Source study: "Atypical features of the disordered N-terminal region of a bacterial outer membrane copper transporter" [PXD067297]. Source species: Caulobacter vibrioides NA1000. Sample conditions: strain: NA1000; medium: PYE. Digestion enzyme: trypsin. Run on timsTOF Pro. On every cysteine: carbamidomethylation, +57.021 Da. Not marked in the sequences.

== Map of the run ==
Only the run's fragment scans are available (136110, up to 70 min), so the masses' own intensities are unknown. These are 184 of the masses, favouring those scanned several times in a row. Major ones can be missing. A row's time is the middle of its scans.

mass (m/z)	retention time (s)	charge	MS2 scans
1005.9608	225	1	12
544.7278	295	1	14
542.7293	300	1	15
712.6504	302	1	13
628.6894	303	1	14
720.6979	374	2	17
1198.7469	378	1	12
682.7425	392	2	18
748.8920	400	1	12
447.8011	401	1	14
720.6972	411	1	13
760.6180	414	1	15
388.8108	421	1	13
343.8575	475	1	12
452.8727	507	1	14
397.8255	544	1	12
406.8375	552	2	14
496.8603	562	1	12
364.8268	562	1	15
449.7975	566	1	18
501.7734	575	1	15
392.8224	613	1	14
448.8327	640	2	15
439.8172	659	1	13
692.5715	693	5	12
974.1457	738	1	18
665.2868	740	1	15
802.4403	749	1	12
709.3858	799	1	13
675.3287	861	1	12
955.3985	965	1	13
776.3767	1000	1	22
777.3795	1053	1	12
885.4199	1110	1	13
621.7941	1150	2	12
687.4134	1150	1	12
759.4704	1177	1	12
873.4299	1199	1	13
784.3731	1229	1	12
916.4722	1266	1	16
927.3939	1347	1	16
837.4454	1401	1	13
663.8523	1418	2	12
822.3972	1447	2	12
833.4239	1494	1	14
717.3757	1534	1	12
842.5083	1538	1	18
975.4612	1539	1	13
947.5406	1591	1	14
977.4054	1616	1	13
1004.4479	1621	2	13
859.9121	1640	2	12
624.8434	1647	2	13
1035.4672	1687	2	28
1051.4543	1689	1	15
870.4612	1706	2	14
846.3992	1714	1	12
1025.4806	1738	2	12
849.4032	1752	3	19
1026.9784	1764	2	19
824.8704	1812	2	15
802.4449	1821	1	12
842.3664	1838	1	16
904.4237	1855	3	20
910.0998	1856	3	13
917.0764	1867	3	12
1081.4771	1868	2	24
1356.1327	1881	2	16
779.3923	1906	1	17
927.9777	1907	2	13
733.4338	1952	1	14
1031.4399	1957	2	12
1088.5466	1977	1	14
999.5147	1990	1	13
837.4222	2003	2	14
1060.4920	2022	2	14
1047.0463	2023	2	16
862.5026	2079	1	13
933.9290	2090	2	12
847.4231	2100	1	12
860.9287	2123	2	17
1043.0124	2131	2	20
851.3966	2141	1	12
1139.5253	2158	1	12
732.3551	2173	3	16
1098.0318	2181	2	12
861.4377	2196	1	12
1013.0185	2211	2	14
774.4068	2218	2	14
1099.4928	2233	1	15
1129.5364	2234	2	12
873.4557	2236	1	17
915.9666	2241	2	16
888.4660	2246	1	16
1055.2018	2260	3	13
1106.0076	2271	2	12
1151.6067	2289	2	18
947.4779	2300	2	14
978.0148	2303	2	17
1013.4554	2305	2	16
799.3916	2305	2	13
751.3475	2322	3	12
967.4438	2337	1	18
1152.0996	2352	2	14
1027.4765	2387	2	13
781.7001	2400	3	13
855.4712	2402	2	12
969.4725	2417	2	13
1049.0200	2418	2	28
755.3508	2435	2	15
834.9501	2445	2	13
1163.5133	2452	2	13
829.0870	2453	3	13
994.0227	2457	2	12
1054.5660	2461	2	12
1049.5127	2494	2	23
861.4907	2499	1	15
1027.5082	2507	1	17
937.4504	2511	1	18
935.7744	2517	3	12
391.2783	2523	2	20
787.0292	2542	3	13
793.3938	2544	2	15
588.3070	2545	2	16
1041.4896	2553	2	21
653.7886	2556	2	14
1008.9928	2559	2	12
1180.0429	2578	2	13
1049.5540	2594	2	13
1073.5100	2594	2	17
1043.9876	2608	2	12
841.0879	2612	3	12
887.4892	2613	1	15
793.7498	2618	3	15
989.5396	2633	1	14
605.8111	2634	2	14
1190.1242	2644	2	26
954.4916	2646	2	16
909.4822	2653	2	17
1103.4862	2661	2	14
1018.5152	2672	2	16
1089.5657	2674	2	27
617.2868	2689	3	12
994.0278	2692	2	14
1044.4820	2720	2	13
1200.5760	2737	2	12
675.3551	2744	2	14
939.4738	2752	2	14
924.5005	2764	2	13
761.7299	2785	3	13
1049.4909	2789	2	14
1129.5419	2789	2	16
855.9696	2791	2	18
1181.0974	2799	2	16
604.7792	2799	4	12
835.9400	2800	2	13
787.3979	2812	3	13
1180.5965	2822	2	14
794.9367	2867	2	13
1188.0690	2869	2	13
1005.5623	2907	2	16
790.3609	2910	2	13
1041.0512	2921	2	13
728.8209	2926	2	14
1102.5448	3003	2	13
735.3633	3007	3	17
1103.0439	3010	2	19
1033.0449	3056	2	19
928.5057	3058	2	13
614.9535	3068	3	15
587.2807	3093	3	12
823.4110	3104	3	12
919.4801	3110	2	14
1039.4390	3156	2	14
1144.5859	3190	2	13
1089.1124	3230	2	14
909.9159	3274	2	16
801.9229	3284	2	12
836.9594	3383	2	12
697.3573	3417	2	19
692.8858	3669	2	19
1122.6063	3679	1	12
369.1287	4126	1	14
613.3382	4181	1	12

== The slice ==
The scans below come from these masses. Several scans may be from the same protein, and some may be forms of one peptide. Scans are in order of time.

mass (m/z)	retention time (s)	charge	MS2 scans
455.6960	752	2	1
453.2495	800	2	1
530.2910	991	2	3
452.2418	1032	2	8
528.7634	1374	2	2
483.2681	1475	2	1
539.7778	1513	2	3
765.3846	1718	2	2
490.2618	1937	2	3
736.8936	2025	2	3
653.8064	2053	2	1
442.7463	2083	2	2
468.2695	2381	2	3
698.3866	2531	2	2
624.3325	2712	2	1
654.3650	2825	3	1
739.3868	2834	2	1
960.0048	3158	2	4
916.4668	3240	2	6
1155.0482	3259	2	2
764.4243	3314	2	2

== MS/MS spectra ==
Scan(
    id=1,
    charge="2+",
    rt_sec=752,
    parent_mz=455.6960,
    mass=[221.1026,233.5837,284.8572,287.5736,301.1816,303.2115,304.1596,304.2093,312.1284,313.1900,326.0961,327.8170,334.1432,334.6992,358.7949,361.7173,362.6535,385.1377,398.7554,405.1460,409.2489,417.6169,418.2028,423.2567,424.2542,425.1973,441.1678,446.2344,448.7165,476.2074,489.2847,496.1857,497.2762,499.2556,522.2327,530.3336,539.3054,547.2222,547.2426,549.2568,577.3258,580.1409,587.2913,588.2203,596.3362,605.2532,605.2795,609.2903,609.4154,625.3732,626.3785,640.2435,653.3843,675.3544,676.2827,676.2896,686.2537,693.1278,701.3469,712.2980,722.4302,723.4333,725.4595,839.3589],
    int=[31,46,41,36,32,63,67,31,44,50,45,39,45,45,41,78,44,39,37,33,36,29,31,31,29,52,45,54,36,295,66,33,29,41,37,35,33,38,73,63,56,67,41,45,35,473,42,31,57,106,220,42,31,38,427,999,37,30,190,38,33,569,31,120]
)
Peaks accounted for:
* 304.16 = y2 +RE
* 476.21 = y4 +GD
* 605.25 = y5 +E
* 676.29 = y6 +A
* 839.36 = y7 +Y
* 588.22 = y5-17
Rank 1: AYAEGDRE 99%
Source protein: Tim44-like domain protein (CCNA_03857, A0A0H3CE89)

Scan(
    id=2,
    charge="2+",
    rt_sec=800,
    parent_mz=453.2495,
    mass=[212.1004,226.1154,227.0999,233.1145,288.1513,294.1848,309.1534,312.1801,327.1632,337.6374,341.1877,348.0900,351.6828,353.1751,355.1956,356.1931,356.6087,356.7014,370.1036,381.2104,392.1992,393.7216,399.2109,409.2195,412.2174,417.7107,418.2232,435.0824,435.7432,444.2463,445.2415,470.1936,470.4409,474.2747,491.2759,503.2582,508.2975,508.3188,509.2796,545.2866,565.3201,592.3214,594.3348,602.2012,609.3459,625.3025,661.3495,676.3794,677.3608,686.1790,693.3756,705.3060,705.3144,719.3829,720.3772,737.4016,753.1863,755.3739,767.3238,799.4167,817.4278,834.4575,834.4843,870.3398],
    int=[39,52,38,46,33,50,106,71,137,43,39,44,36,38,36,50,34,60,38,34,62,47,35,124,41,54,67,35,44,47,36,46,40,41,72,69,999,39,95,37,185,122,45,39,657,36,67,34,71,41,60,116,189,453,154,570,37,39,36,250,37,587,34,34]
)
Peaks accounted for:
* 312.18 = y2 +HR
* 508.30 = y4 +PV
* 609.35 = y5 +T
* 737.40 = y6 +Q
* 834.46 = y7 +P
* 594.33 = b6
* 491.28 = y4-17
* 592.32 = y5-17
* 719.38 = y6-18
* 720.38 = y6-17
* 817.43 = y7-17
* 409.22 = y7-17^2
* 444.25 = parent-18^2
* 309.15 = internal PQT-18
* 327.16 = internal PQT
Rank 1: APQTPVHR 99%
Source protein: Prolyl 4-hydroxylase, alpha subunit (CCNA_02912, A0A0H3CBT9)

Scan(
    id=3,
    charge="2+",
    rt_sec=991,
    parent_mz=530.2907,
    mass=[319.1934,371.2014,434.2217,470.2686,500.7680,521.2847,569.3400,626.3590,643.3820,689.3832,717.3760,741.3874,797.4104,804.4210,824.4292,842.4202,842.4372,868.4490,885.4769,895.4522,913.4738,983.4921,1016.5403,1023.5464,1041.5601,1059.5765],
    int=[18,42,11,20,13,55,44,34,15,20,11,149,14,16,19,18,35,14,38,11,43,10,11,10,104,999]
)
Peaks accounted for:
* 319.19 = y3 +TAK
* 434.22 = y4 +D
* 689.38 = y7 +VVG
* 804.42 = y8 +D
* 371.20 = b3 +RVD
* 470.27 = b4 +V
* 569.34 = b5 +V
* 626.36 = b6 +G
* 741.39 = b7 +D
* 842.44 = b8 +T
* 913.47 = b9 +A
* 885.48 = y9-18
* 824.43 = b8-18
* 895.45 = b9-18
* 521.28 = parent-18^2
* 1059.58 = parent
Rank 1: RVDVVGDTAK 99%
Source protein: Tim44-like domain protein (CCNA_03857, A0A0H3CE89)

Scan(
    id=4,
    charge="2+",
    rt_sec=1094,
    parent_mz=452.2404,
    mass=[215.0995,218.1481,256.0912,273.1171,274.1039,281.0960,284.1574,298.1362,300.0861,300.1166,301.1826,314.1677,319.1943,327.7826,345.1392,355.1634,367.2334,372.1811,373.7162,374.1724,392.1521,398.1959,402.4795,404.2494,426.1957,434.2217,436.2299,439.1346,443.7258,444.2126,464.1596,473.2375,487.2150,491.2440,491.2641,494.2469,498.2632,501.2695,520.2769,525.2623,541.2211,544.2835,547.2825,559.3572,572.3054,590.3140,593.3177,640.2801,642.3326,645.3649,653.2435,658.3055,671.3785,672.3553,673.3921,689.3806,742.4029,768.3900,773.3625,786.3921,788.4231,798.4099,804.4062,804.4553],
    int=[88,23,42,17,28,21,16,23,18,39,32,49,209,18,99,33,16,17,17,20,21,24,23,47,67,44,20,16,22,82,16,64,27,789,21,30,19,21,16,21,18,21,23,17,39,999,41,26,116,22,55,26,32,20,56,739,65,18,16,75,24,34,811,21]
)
Against scan 3, this peptide measures about 156.10 Da lighter. Shared peaks include scan 3's y3, y4, y7 and y8. Moved by the same mass: that scan's b3 to 215.10 (b2 here), b4 to 314.17 (b3 here).
Peaks accounted for:
* 218.15 = y2 +AK
* 319.19 = y3 +T
* 434.22 = y4 +D
* 491.24 = y5 +G
* 590.31 = y6 +V
* 689.38 = y7 +V
* 804.41 = y8 +D
* 215.10 = b2 +VD
* 314.17 = b3 +V
* 301.18 = y3-18
* 473.24 = y5-18
* 572.31 = y6-18
* 671.38 = y7-18
* 672.36 = y7-17
* 786.39 = y8-18
* 443.73 = parent-17^2
* 256.09 = internal GDT-18
* 274.10 = internal GDT
* 345.14 = internal GDTA
Rank 1: VDVVGDTAK 99%
Source protein: Tim44-like domain protein (CCNA_03857, A0A0H3CE89)

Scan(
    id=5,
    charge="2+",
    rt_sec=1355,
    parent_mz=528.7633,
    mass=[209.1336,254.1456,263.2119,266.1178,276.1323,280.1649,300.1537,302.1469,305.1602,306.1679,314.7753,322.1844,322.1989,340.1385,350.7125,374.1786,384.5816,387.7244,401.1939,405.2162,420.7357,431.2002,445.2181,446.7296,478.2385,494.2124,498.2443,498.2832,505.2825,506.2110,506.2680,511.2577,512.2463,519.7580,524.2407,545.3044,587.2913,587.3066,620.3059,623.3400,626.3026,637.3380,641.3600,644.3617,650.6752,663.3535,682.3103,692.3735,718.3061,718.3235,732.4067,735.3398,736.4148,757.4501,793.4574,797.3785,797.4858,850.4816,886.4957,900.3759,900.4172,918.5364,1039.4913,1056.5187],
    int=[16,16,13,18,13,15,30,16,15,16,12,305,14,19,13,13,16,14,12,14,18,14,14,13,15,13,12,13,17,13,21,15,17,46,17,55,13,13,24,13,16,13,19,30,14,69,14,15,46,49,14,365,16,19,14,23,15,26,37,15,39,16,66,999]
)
Peaks accounted for:
* 322.18 = y2 +FR
* 524.24 = y4 +SD
* 900.42 = y8
* 620.31 = b6
* 735.34 = b7 +D
* 305.16 = y2-17
* 445.22 = b4-17
* 302.15 = b6-17^2
* 718.32 = b7-17
* 519.76 = parent-18^2
* 1056.52 = parent
Rank 1: RGFTASDFR 95%
Source protein: Arabinose-5-phosphate isomerase (CCNA_02346, A0A0H3CA79)

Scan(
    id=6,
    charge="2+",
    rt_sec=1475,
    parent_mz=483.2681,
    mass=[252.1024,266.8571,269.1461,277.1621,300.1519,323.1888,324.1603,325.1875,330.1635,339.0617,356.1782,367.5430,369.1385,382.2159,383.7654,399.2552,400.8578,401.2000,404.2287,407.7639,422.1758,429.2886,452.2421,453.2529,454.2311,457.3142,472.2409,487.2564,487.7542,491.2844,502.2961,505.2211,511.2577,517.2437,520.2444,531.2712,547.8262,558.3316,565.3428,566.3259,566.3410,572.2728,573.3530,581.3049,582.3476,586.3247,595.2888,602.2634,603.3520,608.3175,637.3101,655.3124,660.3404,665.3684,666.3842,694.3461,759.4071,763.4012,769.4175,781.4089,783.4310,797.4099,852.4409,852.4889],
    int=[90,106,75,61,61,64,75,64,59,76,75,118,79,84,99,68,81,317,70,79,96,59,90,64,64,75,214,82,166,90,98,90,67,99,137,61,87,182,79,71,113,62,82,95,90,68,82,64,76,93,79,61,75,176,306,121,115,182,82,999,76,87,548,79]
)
Peaks accounted for:
* 452.24 = y4
* 565.34 = y5 +L
* 666.38 = y6 +T
* 781.41 = y7 +D
* 852.44 = y8 +A
* 300.15 = b3 +LAD
* 401.20 = b4 +T
* 325.19 = y6-17^2
* 763.40 = y7-18
* 330.16 = internal DTL
Rank 1: LADTLAYAK 98%
Source protein: Arabinose-5-phosphate isomerase (CCNA_02346, A0A0H3CA79)

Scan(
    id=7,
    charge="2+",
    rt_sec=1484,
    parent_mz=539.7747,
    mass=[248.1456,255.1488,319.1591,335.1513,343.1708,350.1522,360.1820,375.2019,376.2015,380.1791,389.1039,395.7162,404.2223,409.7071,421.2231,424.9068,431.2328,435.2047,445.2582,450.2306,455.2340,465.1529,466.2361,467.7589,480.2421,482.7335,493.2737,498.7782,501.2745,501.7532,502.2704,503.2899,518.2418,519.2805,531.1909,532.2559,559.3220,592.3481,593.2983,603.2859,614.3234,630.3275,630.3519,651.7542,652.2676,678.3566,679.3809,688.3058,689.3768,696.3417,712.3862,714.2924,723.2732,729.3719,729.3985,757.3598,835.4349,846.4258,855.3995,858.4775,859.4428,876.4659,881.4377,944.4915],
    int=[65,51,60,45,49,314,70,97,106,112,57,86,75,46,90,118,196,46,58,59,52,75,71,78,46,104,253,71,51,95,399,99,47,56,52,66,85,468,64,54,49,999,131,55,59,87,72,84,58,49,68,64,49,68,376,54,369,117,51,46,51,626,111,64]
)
Peaks accounted for:
* 431.23 = y4
* 502.27 = y5 +A
* 630.33 = y6 +Q
* 729.40 = y7 +V
* 876.47 = y8 +F
* 350.15 = b3 +AMF
* 343.17 = y3-17
* 859.44 = y8-17
* 375.20 = internal FVQ
Rank 1: AMFVQAAANR 99%
Source protein: Aerobic-type carbon monoxide dehydrogenase, large subunit CoxL (CCNA_00021, A0A0H3C4A2)

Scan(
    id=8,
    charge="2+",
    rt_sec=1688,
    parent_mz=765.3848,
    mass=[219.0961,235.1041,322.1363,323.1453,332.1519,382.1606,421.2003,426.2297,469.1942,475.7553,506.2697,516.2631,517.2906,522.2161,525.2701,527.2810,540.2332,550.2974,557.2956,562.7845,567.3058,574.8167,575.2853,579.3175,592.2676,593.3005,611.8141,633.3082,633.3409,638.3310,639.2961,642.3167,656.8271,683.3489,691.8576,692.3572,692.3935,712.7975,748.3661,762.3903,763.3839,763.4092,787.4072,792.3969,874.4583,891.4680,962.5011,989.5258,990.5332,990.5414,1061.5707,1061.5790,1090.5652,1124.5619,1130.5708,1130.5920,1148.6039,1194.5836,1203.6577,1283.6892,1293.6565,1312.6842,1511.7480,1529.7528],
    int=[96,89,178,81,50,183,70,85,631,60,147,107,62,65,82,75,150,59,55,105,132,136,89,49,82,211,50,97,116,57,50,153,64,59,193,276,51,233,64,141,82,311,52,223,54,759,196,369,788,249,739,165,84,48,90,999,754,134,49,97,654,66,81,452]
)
Peaks accounted for:
* 219.10 = y2 +AE
* 382.16 = y3 +Y
* 469.19 = y4 +S
* 540.23 = y5 +A
* 639.30 = y6 +V
* 506.27 = b5
* 593.30 = b6 +S
* 763.41 = b8 +VA
* 891.47 = b9 +Q
* 990.53 = b10 +V
* 1061.57 = b11 +A
* 1148.60 = b12 +S
* 691.86 = b14^2 +YA
* 522.22 = y5-18
* 575.29 = b6-18
* 1130.59 = b12-18
* 1293.66 = b13-18
* 683.35 = b14-17^2
* 1529.75 = parent
* 692.36 = b14^2 iso1
Rank 1: VPTAHSVAQVASYAE 99%
Source protein: Prolyl 4-hydroxylase, alpha subunit (CCNA_02912, A0A0H3CBT9)

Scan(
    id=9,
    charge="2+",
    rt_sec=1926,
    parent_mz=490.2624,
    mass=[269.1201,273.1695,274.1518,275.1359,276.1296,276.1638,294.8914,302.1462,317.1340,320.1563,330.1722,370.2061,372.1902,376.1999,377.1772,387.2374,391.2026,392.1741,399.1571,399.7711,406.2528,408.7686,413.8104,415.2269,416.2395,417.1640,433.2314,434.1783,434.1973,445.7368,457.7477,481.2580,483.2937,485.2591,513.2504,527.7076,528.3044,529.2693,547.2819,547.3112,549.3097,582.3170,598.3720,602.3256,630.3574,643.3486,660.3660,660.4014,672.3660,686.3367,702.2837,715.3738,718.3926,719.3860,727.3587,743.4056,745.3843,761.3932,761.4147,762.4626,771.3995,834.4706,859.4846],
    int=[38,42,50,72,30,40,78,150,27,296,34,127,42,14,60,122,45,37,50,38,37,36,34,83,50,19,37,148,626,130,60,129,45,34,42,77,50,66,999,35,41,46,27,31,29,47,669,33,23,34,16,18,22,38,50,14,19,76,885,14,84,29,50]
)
Peaks accounted for:
* 377.18 = y3 +SDR
* 434.20 = y4 +G
* 547.28 = y5 +I
* 660.37 = y6 +L
* 761.41 = y7 +T
* 320.16 = b3 +AFT
* 529.27 = y5-18
* 743.41 = y7-18
* 445.74 = y8-18^2
* 302.15 = b3-18
* 672.37 = b7-18
* 481.26 = parent-18^2
Rank 1: AFTLIGSDR 99%
Source protein: Aerobic-type carbon monoxide dehydrogenase, large subunit CoxL (CCNA_00021, A0A0H3C4A2)

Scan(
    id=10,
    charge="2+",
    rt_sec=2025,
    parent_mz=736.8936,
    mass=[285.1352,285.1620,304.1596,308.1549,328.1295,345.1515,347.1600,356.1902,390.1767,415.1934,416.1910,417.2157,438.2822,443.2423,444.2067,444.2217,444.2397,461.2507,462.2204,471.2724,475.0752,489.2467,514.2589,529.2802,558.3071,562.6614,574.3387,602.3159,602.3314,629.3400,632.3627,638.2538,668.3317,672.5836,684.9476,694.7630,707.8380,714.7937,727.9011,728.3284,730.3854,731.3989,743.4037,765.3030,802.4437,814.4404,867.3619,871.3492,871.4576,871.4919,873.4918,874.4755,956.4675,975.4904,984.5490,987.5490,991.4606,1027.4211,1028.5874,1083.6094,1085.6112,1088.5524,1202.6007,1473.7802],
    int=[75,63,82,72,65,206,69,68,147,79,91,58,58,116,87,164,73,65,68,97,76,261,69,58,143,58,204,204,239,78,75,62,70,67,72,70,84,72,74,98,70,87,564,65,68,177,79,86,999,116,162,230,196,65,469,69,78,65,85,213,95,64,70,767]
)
Peaks accounted for:
* 743.40 = y7
* 814.44 = y8 +A
* 871.46 = y9 +G
* 984.55 = y10 +I
* 1083.61 = y11 +V
* 390.18 = b4
* 489.25 = b5 +V
* 602.33 = b6 +I
* 730.39 = b8 +GA
* 461.25 = a5
* 727.90 = parent-18^2
Rank 1: FGGQVIGAPDVTGVR 90%
Source protein: Prolyl 4-hydroxylase, alpha subunit (CCNA_02912, A0A0H3CBT9)

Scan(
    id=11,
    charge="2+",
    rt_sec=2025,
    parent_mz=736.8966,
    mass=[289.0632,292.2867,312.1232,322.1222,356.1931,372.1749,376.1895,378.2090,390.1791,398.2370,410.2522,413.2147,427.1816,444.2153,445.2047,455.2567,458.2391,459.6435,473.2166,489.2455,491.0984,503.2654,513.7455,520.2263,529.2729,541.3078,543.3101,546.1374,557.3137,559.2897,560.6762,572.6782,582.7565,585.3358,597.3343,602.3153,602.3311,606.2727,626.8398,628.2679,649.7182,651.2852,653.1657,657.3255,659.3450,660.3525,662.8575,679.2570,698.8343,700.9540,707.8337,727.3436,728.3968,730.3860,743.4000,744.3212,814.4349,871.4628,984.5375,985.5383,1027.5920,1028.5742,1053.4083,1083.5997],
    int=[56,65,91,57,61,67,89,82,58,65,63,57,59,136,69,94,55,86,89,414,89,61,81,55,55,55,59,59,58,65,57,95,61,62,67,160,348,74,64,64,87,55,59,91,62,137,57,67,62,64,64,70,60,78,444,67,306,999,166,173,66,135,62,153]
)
The same precursor as scan 10 and at about the same time. The peaks in common include that scan's b5, b6, b8, y7, y8, y9, y10 and y11.
Peaks accounted for:
* 743.40 = y7
* 814.43 = y8 +A
* 871.46 = y9 +G
* 984.54 = y10 +I
* 1083.60 = y11 +V
* 390.18 = b4
* 489.25 = b5 +V
* 602.33 = b6 +I
* 659.35 = b7 +G
* 730.39 = b8 +A
* 597.33 = y12-18^2
* 728.40 = parent-17^2
* 398.24 = internal GQVI
* 985.54 = y10 iso1
Rank 1: FGGQVIGAPDVTGVR 90%
Source protein: Prolyl 4-hydroxylase, alpha subunit (CCNA_02912, A0A0H3CBT9)

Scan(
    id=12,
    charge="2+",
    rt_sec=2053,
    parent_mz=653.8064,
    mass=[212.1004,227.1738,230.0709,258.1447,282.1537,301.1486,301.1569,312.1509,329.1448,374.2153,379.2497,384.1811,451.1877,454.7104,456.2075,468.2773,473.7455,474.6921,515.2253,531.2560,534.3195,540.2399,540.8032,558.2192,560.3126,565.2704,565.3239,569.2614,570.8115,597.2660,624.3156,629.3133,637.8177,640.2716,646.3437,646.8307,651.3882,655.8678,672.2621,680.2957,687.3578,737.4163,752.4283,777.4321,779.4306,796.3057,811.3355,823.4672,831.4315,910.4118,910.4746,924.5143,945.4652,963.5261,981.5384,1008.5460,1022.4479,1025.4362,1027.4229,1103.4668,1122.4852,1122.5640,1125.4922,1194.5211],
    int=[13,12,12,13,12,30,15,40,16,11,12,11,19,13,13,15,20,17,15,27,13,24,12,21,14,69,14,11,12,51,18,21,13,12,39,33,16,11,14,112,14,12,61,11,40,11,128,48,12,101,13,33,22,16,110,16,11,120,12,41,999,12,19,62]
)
Peaks accounted for:
* 565.27 = y4
* 680.30 = y5 +D
* 811.34 = y6 +M
* 910.41 = y7 +V
* 1025.44 = y8 +D
* 1122.49 = y9 +P
* 597.27 = y10^2 +A
* 558.22 = internal PDVMD
* 672.26 = internal PDVMDN
Rank 1: LAPDVMDNFER 99%
Source protein: Tim44-like domain protein (CCNA_03857, A0A0H3CE89)

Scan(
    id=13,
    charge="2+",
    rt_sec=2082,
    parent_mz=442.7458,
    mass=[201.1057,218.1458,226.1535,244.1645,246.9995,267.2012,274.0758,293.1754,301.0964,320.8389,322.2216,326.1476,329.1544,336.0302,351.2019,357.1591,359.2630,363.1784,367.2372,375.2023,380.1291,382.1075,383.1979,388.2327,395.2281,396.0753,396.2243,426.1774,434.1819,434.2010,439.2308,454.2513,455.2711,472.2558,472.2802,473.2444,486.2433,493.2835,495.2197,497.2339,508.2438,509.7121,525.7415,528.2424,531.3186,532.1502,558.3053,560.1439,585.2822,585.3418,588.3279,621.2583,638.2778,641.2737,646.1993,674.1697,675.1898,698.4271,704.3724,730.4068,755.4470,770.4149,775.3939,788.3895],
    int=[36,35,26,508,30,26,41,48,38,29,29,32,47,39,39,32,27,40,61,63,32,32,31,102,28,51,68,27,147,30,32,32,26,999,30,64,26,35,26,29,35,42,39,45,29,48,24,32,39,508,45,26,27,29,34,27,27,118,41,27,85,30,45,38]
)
Peaks accounted for:
* 244.16 = y2 +PK
* 375.20 = y3 +M
* 472.26 = y4 +P
* 585.34 = y5 +L
* 293.18 = y5^2
* 698.43 = y6 +L
* 755.45 = y7 +G
* 226.15 = y2-18
* 395.23 = b4-18
* 455.27 = internal LLPM
Rank 1: EGLLPMPK 99%
Source protein: Small ribosomal subunit protein bS21 (rpsU, Q9A3A7)

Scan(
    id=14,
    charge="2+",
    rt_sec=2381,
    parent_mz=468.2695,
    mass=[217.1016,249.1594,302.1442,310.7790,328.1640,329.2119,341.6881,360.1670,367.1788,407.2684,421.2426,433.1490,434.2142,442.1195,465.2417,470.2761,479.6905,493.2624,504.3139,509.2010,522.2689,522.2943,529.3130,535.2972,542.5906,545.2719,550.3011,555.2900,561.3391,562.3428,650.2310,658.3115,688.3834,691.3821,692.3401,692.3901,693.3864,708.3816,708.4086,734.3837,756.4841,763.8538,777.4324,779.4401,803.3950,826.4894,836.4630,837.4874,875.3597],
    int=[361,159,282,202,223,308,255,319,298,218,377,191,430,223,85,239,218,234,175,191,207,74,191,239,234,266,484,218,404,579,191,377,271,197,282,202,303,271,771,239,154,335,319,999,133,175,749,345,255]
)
Peaks accounted for:
* 407.27 = y3 +FIK
* 504.31 = y4 +P
* 561.34 = y5 +G
* 708.41 = y6 +F
* 779.44 = y7 +A
* 836.46 = y8 +G
* 691.38 = y6-17
Rank 1: VGAFGPFIK 99%
Source protein: Aerobic-type carbon monoxide dehydrogenase, large subunit CoxL (CCNA_00021, A0A0H3C4A2)

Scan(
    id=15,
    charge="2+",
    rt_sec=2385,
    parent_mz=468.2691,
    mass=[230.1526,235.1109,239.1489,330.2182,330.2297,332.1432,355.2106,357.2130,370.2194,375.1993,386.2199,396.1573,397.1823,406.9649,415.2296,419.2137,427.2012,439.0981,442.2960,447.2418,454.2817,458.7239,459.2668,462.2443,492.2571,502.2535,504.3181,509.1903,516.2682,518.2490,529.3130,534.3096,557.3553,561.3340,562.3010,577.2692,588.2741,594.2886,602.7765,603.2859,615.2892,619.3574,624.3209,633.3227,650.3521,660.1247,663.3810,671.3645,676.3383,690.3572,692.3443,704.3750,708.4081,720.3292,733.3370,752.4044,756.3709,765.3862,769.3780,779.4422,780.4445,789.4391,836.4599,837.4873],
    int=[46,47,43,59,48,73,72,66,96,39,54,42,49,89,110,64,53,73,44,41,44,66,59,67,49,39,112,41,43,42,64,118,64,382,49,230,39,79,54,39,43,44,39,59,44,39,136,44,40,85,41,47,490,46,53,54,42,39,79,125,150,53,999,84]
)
Same precursor as scan 14 and at about the same time. The peaks in common include that scan's y4, y5, y6, y7 and y8.
Peaks accounted for:
* 504.32 = y4
* 561.33 = y5 +G
* 708.41 = y6 +F
* 779.44 = y7 +A
* 836.46 = y8 +G
* 375.20 = b4
* 676.34 = b7 +GPF
* 789.44 = b8 +I
* 459.27 = parent-18^2
* 415.23 = internal GPFI
Rank 1: VGAFGPFIK 99%
Source protein: Aerobic-type carbon monoxide dehydrogenase, large subunit CoxL (CCNA_00021, A0A0H3C4A2)

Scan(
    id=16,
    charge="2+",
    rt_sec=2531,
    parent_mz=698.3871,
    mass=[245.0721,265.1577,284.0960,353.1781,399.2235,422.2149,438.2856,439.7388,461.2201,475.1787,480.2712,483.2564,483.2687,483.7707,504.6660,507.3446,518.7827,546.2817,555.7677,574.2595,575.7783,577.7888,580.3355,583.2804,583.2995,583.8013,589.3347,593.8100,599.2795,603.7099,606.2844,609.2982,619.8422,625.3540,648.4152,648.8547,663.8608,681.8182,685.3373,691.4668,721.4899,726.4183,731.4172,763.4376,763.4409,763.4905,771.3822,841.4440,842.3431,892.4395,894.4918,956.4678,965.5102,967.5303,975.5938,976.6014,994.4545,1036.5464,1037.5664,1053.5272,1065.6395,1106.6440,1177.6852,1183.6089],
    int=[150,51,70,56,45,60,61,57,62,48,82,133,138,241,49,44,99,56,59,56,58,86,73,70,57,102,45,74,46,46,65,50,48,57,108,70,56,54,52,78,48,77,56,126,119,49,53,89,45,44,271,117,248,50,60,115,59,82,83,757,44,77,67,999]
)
Peaks accounted for:
* 1183.61 = y11
* 648.85 = y12^2 +I
* 975.59 = b9
* 1106.64 = b10 +M
* 1177.69 = b11 +A
* 589.33 = b11^2
* 956.47 = y9-17
* 583.30 = y11-18^2
* 583.80 = y11-17^2
* 580.34 = b11-18^2
* 438.29 = internal LRPA
* 648.42 = internal PLRPAL
Rank 1: VIPLRPALDMAAE 55%
Source protein: histidine kinase (cenK, A0A0H3C509), if the peptide is right

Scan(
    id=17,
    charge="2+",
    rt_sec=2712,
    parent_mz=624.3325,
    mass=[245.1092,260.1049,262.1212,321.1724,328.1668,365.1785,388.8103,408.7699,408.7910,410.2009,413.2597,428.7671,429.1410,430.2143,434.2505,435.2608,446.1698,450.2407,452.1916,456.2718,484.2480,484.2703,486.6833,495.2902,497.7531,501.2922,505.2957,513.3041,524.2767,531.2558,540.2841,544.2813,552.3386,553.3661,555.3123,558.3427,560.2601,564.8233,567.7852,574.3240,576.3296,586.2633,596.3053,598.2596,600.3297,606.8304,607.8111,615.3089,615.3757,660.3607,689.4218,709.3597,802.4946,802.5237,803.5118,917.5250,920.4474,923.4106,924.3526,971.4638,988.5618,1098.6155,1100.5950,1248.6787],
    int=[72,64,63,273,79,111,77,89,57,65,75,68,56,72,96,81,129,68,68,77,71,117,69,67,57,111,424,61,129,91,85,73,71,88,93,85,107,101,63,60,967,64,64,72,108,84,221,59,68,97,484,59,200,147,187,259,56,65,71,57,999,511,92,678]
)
Peaks accounted for:
* 321.17 = y3 +SSK
* 434.25 = y4 +L
* 505.30 = y5 +A
* 576.33 = y6 +A
* 689.42 = y7 +L
* 802.49 = y8 +L
* 917.53 = y9 +D
* 988.56 = y10 +A
* 260.10 = b2 +MQ
* 446.17 = b4 +AD
* 1098.62 = y11-18
* 429.14 = b4-17
Rank 1: MQADLLAALSSK 99%
Source protein: histidine kinase (cenK, A0A0H3C509)

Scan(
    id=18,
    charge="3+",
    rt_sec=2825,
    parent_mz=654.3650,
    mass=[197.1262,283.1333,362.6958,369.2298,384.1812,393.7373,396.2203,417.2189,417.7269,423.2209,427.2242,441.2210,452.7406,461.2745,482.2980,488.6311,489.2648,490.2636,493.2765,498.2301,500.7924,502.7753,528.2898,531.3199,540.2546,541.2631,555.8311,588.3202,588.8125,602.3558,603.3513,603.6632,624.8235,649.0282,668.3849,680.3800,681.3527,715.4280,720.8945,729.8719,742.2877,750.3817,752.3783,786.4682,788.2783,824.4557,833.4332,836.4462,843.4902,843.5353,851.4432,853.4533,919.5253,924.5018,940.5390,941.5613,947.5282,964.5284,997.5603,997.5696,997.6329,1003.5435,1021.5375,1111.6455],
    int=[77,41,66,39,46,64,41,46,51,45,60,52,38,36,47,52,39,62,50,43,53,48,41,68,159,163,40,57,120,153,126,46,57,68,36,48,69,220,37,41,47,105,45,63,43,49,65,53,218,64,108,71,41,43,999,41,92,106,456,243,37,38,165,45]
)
Peaks accounted for:
* 531.32 = y5
* 602.36 = y6 +A
* 715.43 = y7 +L
* 786.47 = y8 +A
* 393.74 = y8^2
* 843.49 = y9 +G
* 940.54 = y10 +P
* 997.57 = y11 +G
* 555.83 = y12^2 +I
* 540.25 = b5
* 851.44 = b8 +PLT
* 964.53 = b9 +I
* 1021.54 = b10 +G
* 588.32 = b12^2 +PG
* 680.38 = b14^2 +AL
* 833.43 = b8-18
* 417.22 = b8-18^2
* 1003.54 = b10-18
* 482.30 = internal PLTIG
Rank 1: VMTHAPLTIGPGALAAEALK 90%
Source protein: Arabinose-5-phosphate isomerase (CCNA_02346, A0A0H3CA79)

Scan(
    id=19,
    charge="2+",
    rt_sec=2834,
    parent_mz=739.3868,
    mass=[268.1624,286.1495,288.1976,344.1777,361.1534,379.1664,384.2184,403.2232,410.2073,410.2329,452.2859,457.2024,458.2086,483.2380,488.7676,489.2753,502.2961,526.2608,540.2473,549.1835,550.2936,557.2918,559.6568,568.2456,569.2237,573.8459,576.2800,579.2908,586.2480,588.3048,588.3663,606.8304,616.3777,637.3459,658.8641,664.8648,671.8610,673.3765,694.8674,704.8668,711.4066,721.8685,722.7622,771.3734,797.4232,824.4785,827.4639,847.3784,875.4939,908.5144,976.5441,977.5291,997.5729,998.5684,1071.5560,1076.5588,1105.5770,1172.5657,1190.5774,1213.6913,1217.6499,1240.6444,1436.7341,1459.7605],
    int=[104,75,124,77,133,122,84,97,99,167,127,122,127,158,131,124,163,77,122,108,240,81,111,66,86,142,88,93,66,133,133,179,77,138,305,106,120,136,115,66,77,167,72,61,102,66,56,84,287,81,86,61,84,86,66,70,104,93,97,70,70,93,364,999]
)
Peaks accounted for:
* 288.20 = y2 +LR
* 403.22 = y3 +D
* 502.30 = y4 +V
* 875.49 = y7 +PYL
* 976.54 = y8 +T
* 488.77 = y8^2
* 1105.58 = y9 +E
* 1190.58 = b10
* 586.25 = b5-17
* 1172.57 = b10-18
Rank 1: QPFETPYLVDLR 99%
Source protein: histidine kinase (cenK, A0A0H3C509)

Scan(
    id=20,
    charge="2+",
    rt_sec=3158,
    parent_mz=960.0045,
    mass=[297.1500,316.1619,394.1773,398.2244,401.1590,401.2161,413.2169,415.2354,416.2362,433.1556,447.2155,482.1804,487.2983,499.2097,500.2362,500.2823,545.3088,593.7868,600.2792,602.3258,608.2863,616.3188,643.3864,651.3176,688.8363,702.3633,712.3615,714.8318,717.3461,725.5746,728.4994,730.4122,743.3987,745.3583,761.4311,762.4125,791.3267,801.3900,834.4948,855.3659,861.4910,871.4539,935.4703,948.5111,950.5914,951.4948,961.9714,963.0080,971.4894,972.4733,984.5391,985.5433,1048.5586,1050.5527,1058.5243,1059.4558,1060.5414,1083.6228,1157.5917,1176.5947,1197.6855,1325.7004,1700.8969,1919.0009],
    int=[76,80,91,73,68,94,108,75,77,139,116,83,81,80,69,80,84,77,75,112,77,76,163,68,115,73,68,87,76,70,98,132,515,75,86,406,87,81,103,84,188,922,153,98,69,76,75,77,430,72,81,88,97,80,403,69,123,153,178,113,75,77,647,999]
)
Compared with scan 11, the neutral mass is about 446.22 Da heavier. Recurring here: that scan's y7, y9, y10 and y11. Shifted by that mass: that scan's b5 to 935.47 (b9 here), b6 to 1048.56 (b10 here), b8 to 1176.59 (b12 here).
Peaks accounted for:
* 743.40 = y7
* 871.45 = y9 +GA
* 984.54 = y10 +I
* 1083.62 = y11 +V
* 1325.70 = y14 +GGQ
* 1700.90 = y17 +LDF
* 447.22 = b4
* 651.32 = b6 +FG
* 935.47 = b9 +GQV
* 1048.56 = b10 +I
* 1176.59 = b12 +GA
* 415.24 = y4-17
* 951.49 = parent-17^2
* 985.54 = y10 iso1
Rank 1: AFLDFGGQVIGAPDVTGVR 90%
Source protein: Prolyl 4-hydroxylase, alpha subunit (CCNA_02912, A0A0H3CBT9)

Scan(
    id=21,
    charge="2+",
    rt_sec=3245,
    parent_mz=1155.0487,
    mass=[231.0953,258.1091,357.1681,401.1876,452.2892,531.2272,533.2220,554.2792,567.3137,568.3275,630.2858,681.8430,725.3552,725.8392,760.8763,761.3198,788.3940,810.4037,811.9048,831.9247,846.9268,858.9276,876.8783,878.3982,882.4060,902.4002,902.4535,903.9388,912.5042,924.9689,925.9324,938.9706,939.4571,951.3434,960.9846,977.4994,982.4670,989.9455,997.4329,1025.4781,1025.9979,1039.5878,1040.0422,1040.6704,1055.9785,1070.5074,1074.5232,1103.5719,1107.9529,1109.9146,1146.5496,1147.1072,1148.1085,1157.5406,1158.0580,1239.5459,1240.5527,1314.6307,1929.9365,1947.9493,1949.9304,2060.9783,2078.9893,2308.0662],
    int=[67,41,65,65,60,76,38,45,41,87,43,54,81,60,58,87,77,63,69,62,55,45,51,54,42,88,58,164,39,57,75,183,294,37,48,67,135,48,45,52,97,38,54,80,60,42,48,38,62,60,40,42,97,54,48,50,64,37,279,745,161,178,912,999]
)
Peaks accounted for:
* 231.10 = y2 +PD
* 761.32 = y8
* 1070.51 = y11 +PLV
* 882.41 = b9
* 997.43 = b10 +D
* 1239.55 = b12 +EL
* 725.36 = b14^2 +PL
* 810.40 = b16^2 +VA
* 938.97 = b19^2 +ADA
* 1947.95 = b20 +A
* 2078.99 = b21 +M
* 1929.94 = b20-18
* 2060.98 = b21-18
* 1146.55 = parent-17^2
* 258.11 = internal AAD
* 567.31 = internal PLVAAD
* 1240.55 = b12 iso1
Rank 1: TVGDLMHGADELPLVAADAAMPD 45%
Source protein: Arabinose-5-phosphate isomerase (CCNA_02346, A0A0H3CA79), if the peptide is right

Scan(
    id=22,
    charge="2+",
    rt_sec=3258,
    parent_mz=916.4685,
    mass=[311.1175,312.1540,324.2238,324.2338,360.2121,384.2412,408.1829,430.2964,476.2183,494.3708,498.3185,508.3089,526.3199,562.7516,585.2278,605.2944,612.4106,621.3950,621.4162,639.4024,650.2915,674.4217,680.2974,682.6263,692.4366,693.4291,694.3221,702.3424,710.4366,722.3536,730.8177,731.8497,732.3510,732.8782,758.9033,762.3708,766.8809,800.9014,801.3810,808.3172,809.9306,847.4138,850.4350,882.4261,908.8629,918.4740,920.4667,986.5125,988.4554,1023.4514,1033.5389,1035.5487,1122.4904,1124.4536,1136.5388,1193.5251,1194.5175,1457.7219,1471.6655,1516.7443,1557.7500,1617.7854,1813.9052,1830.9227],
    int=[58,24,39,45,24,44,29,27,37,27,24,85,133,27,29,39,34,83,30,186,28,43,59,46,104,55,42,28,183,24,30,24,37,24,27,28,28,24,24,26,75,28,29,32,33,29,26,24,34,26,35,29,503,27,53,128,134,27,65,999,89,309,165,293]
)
Peaks accounted for:
* 680.30 = y5
* 1122.49 = y9
* 1193.53 = y10 +A
* 1516.74 = y13 +PLL
* 1617.79 = y14 +T
* 526.32 = b5
* 639.40 = b6 +L
* 710.44 = b7 +A
* 508.31 = b5-18
* 621.40 = b6-18
* 692.44 = b7-18
* 312.15 = internal PDV
* 324.22 = internal PLL
Rank 1: TLTPLLAPDVMDNFER 90%
Source protein: Tim44-like domain protein (CCNA_03857, A0A0H3CE89)

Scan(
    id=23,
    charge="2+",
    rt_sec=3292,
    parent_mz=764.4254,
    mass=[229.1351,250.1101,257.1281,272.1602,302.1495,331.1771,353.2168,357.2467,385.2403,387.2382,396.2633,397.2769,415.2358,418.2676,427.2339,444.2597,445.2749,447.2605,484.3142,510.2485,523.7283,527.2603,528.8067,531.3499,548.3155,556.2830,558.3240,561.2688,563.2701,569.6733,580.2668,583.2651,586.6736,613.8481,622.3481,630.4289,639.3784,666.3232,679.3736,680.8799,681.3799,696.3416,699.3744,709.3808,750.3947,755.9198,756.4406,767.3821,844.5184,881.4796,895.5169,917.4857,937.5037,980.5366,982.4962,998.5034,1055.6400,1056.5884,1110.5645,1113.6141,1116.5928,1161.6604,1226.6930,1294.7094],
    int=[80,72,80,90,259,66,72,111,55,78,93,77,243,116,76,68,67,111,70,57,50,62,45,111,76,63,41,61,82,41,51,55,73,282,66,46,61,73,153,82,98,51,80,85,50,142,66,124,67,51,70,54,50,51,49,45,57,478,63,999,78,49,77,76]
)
Peaks accounted for:
* 418.27 = y4
* 531.35 = y5 +L
* 630.43 = y6 +V
* 844.52 = y8 +DV
* 1056.59 = y10 +PD
* 528.81 = y10^2
* 1113.61 = y11 +G
* 1226.69 = y12 +I
* 613.85 = y12^2
* 679.37 = y13^2 +M
* 302.15 = b3 +LGM
* 415.24 = b4 +I
* 1110.56 = b11
* 1294.71 = b13 +AL
* 548.32 = y11-18^2
* 699.37 = y14-17^2
* 666.32 = b7-18
* 755.92 = parent-17^2
* 272.16 = internal ALS
Rank 1: LGMIGPDDVVLALSK 99%
Source protein: Arabinose-5-phosphate isomerase (CCNA_02346, A0A0H3CA79)

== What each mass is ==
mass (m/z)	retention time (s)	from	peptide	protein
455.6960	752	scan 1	AYAEGDRE	Tim44-like domain protein (A0A0H3CE89)
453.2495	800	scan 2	APQTPVHR	Prolyl 4-hydroxylase, alpha subunit (A0A0H3CBT9)
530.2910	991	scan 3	RVDVVGDTAK	Tim44-like domain protein (A0A0H3CE89)
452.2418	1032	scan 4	VDVVGDTAK	Tim44-like domain protein (A0A0H3CE89)
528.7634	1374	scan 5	RGFTASDFR	Arabinose-5-phosphate isomerase (A0A0H3CA79)
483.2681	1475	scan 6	LADTLAYAK	Arabinose-5-phosphate isomerase (A0A0H3CA79)
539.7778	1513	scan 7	AMFVQAAANR	Aerobic-type carbon monoxide dehydrogenase, large subunit CoxL (A0A0H3C4A2)
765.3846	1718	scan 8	VPTAHSVAQVASYAE	Prolyl 4-hydroxylase, alpha subunit (A0A0H3CBT9)
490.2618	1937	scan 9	AFTLIGSDR	Aerobic-type carbon monoxide dehydrogenase, large subunit CoxL (A0A0H3C4A2)
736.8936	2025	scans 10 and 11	FGGQVIGAPDVTGVR	Prolyl 4-hydroxylase, alpha subunit (A0A0H3CBT9)
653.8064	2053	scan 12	LAPDVMDNFER	Tim44-like domain protein (A0A0H3CE89)
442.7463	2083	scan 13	EGLLPMPK	rpsU
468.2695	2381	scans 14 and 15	VGAFGPFIK	Aerobic-type carbon monoxide dehydrogenase, large subunit CoxL (A0A0H3C4A2)
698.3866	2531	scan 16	VIPLRPALDMAAE (uncertain)	cenK, if the peptide is right
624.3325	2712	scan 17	MQADLLAALSSK	cenK
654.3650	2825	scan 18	VMTHAPLTIGPGALAAEALK	Arabinose-5-phosphate isomerase (A0A0H3CA79)
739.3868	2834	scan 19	QPFETPYLVDLR	cenK
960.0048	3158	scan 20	AFLDFGGQVIGAPDVTGVR	Prolyl 4-hydroxylase, alpha subunit (A0A0H3CBT9)
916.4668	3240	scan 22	TLTPLLAPDVMDNFER	Tim44-like domain protein (A0A0H3CE89)
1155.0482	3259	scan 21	TVGDLMHGADELPLVAADAAMPD (only a guess)	Arabinose-5-phosphate isomerase (A0A0H3CA79), if the peptide is right
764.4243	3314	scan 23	LGMIGPDDVVLALSK	Arabinose-5-phosphate isomerase (A0A0H3CA79)

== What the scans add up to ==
- Scans 1, 3, 4, 12 and 22: 5 peptides of Tim44-like domain protein (CCNA_03857, A0A0H3CE89). These scans cover residues 89-112 and 138-147 of its 200 residues.
- Scans 2, 8, 10, 11 and 20: 4 peptides of Prolyl 4-hydroxylase, alpha subunit (CCNA_02912, A0A0H3CBT9). These scans cover residues 109-116, 125-143 and 212-226 of its 243 residues.
- Scans 5, 6, 18 and 23: 4 peptides of Arabinose-5-phosphate isomerase (CCNA_02346, A0A0H3CA79). These scans cover residues 85-99, 106-114, 176-184 and 266-285 of its 318 residues. Scan 21 may belong here too.
- Scans 7, 9, 14 and 15: 3 peptides of Aerobic-type carbon monoxide dehydrogenase, large subunit CoxL (CCNA_00021, A0A0H3C4A2). These scans cover residues 49-57, 140-149 and 197-205 of its 730 residues.
- Scans 17 and 19: 2 peptides of histidine kinase (cenK, A0A0H3C509). These scans cover residues 112-123 and 247-258 of its 501 residues. Scan 16 may belong here too.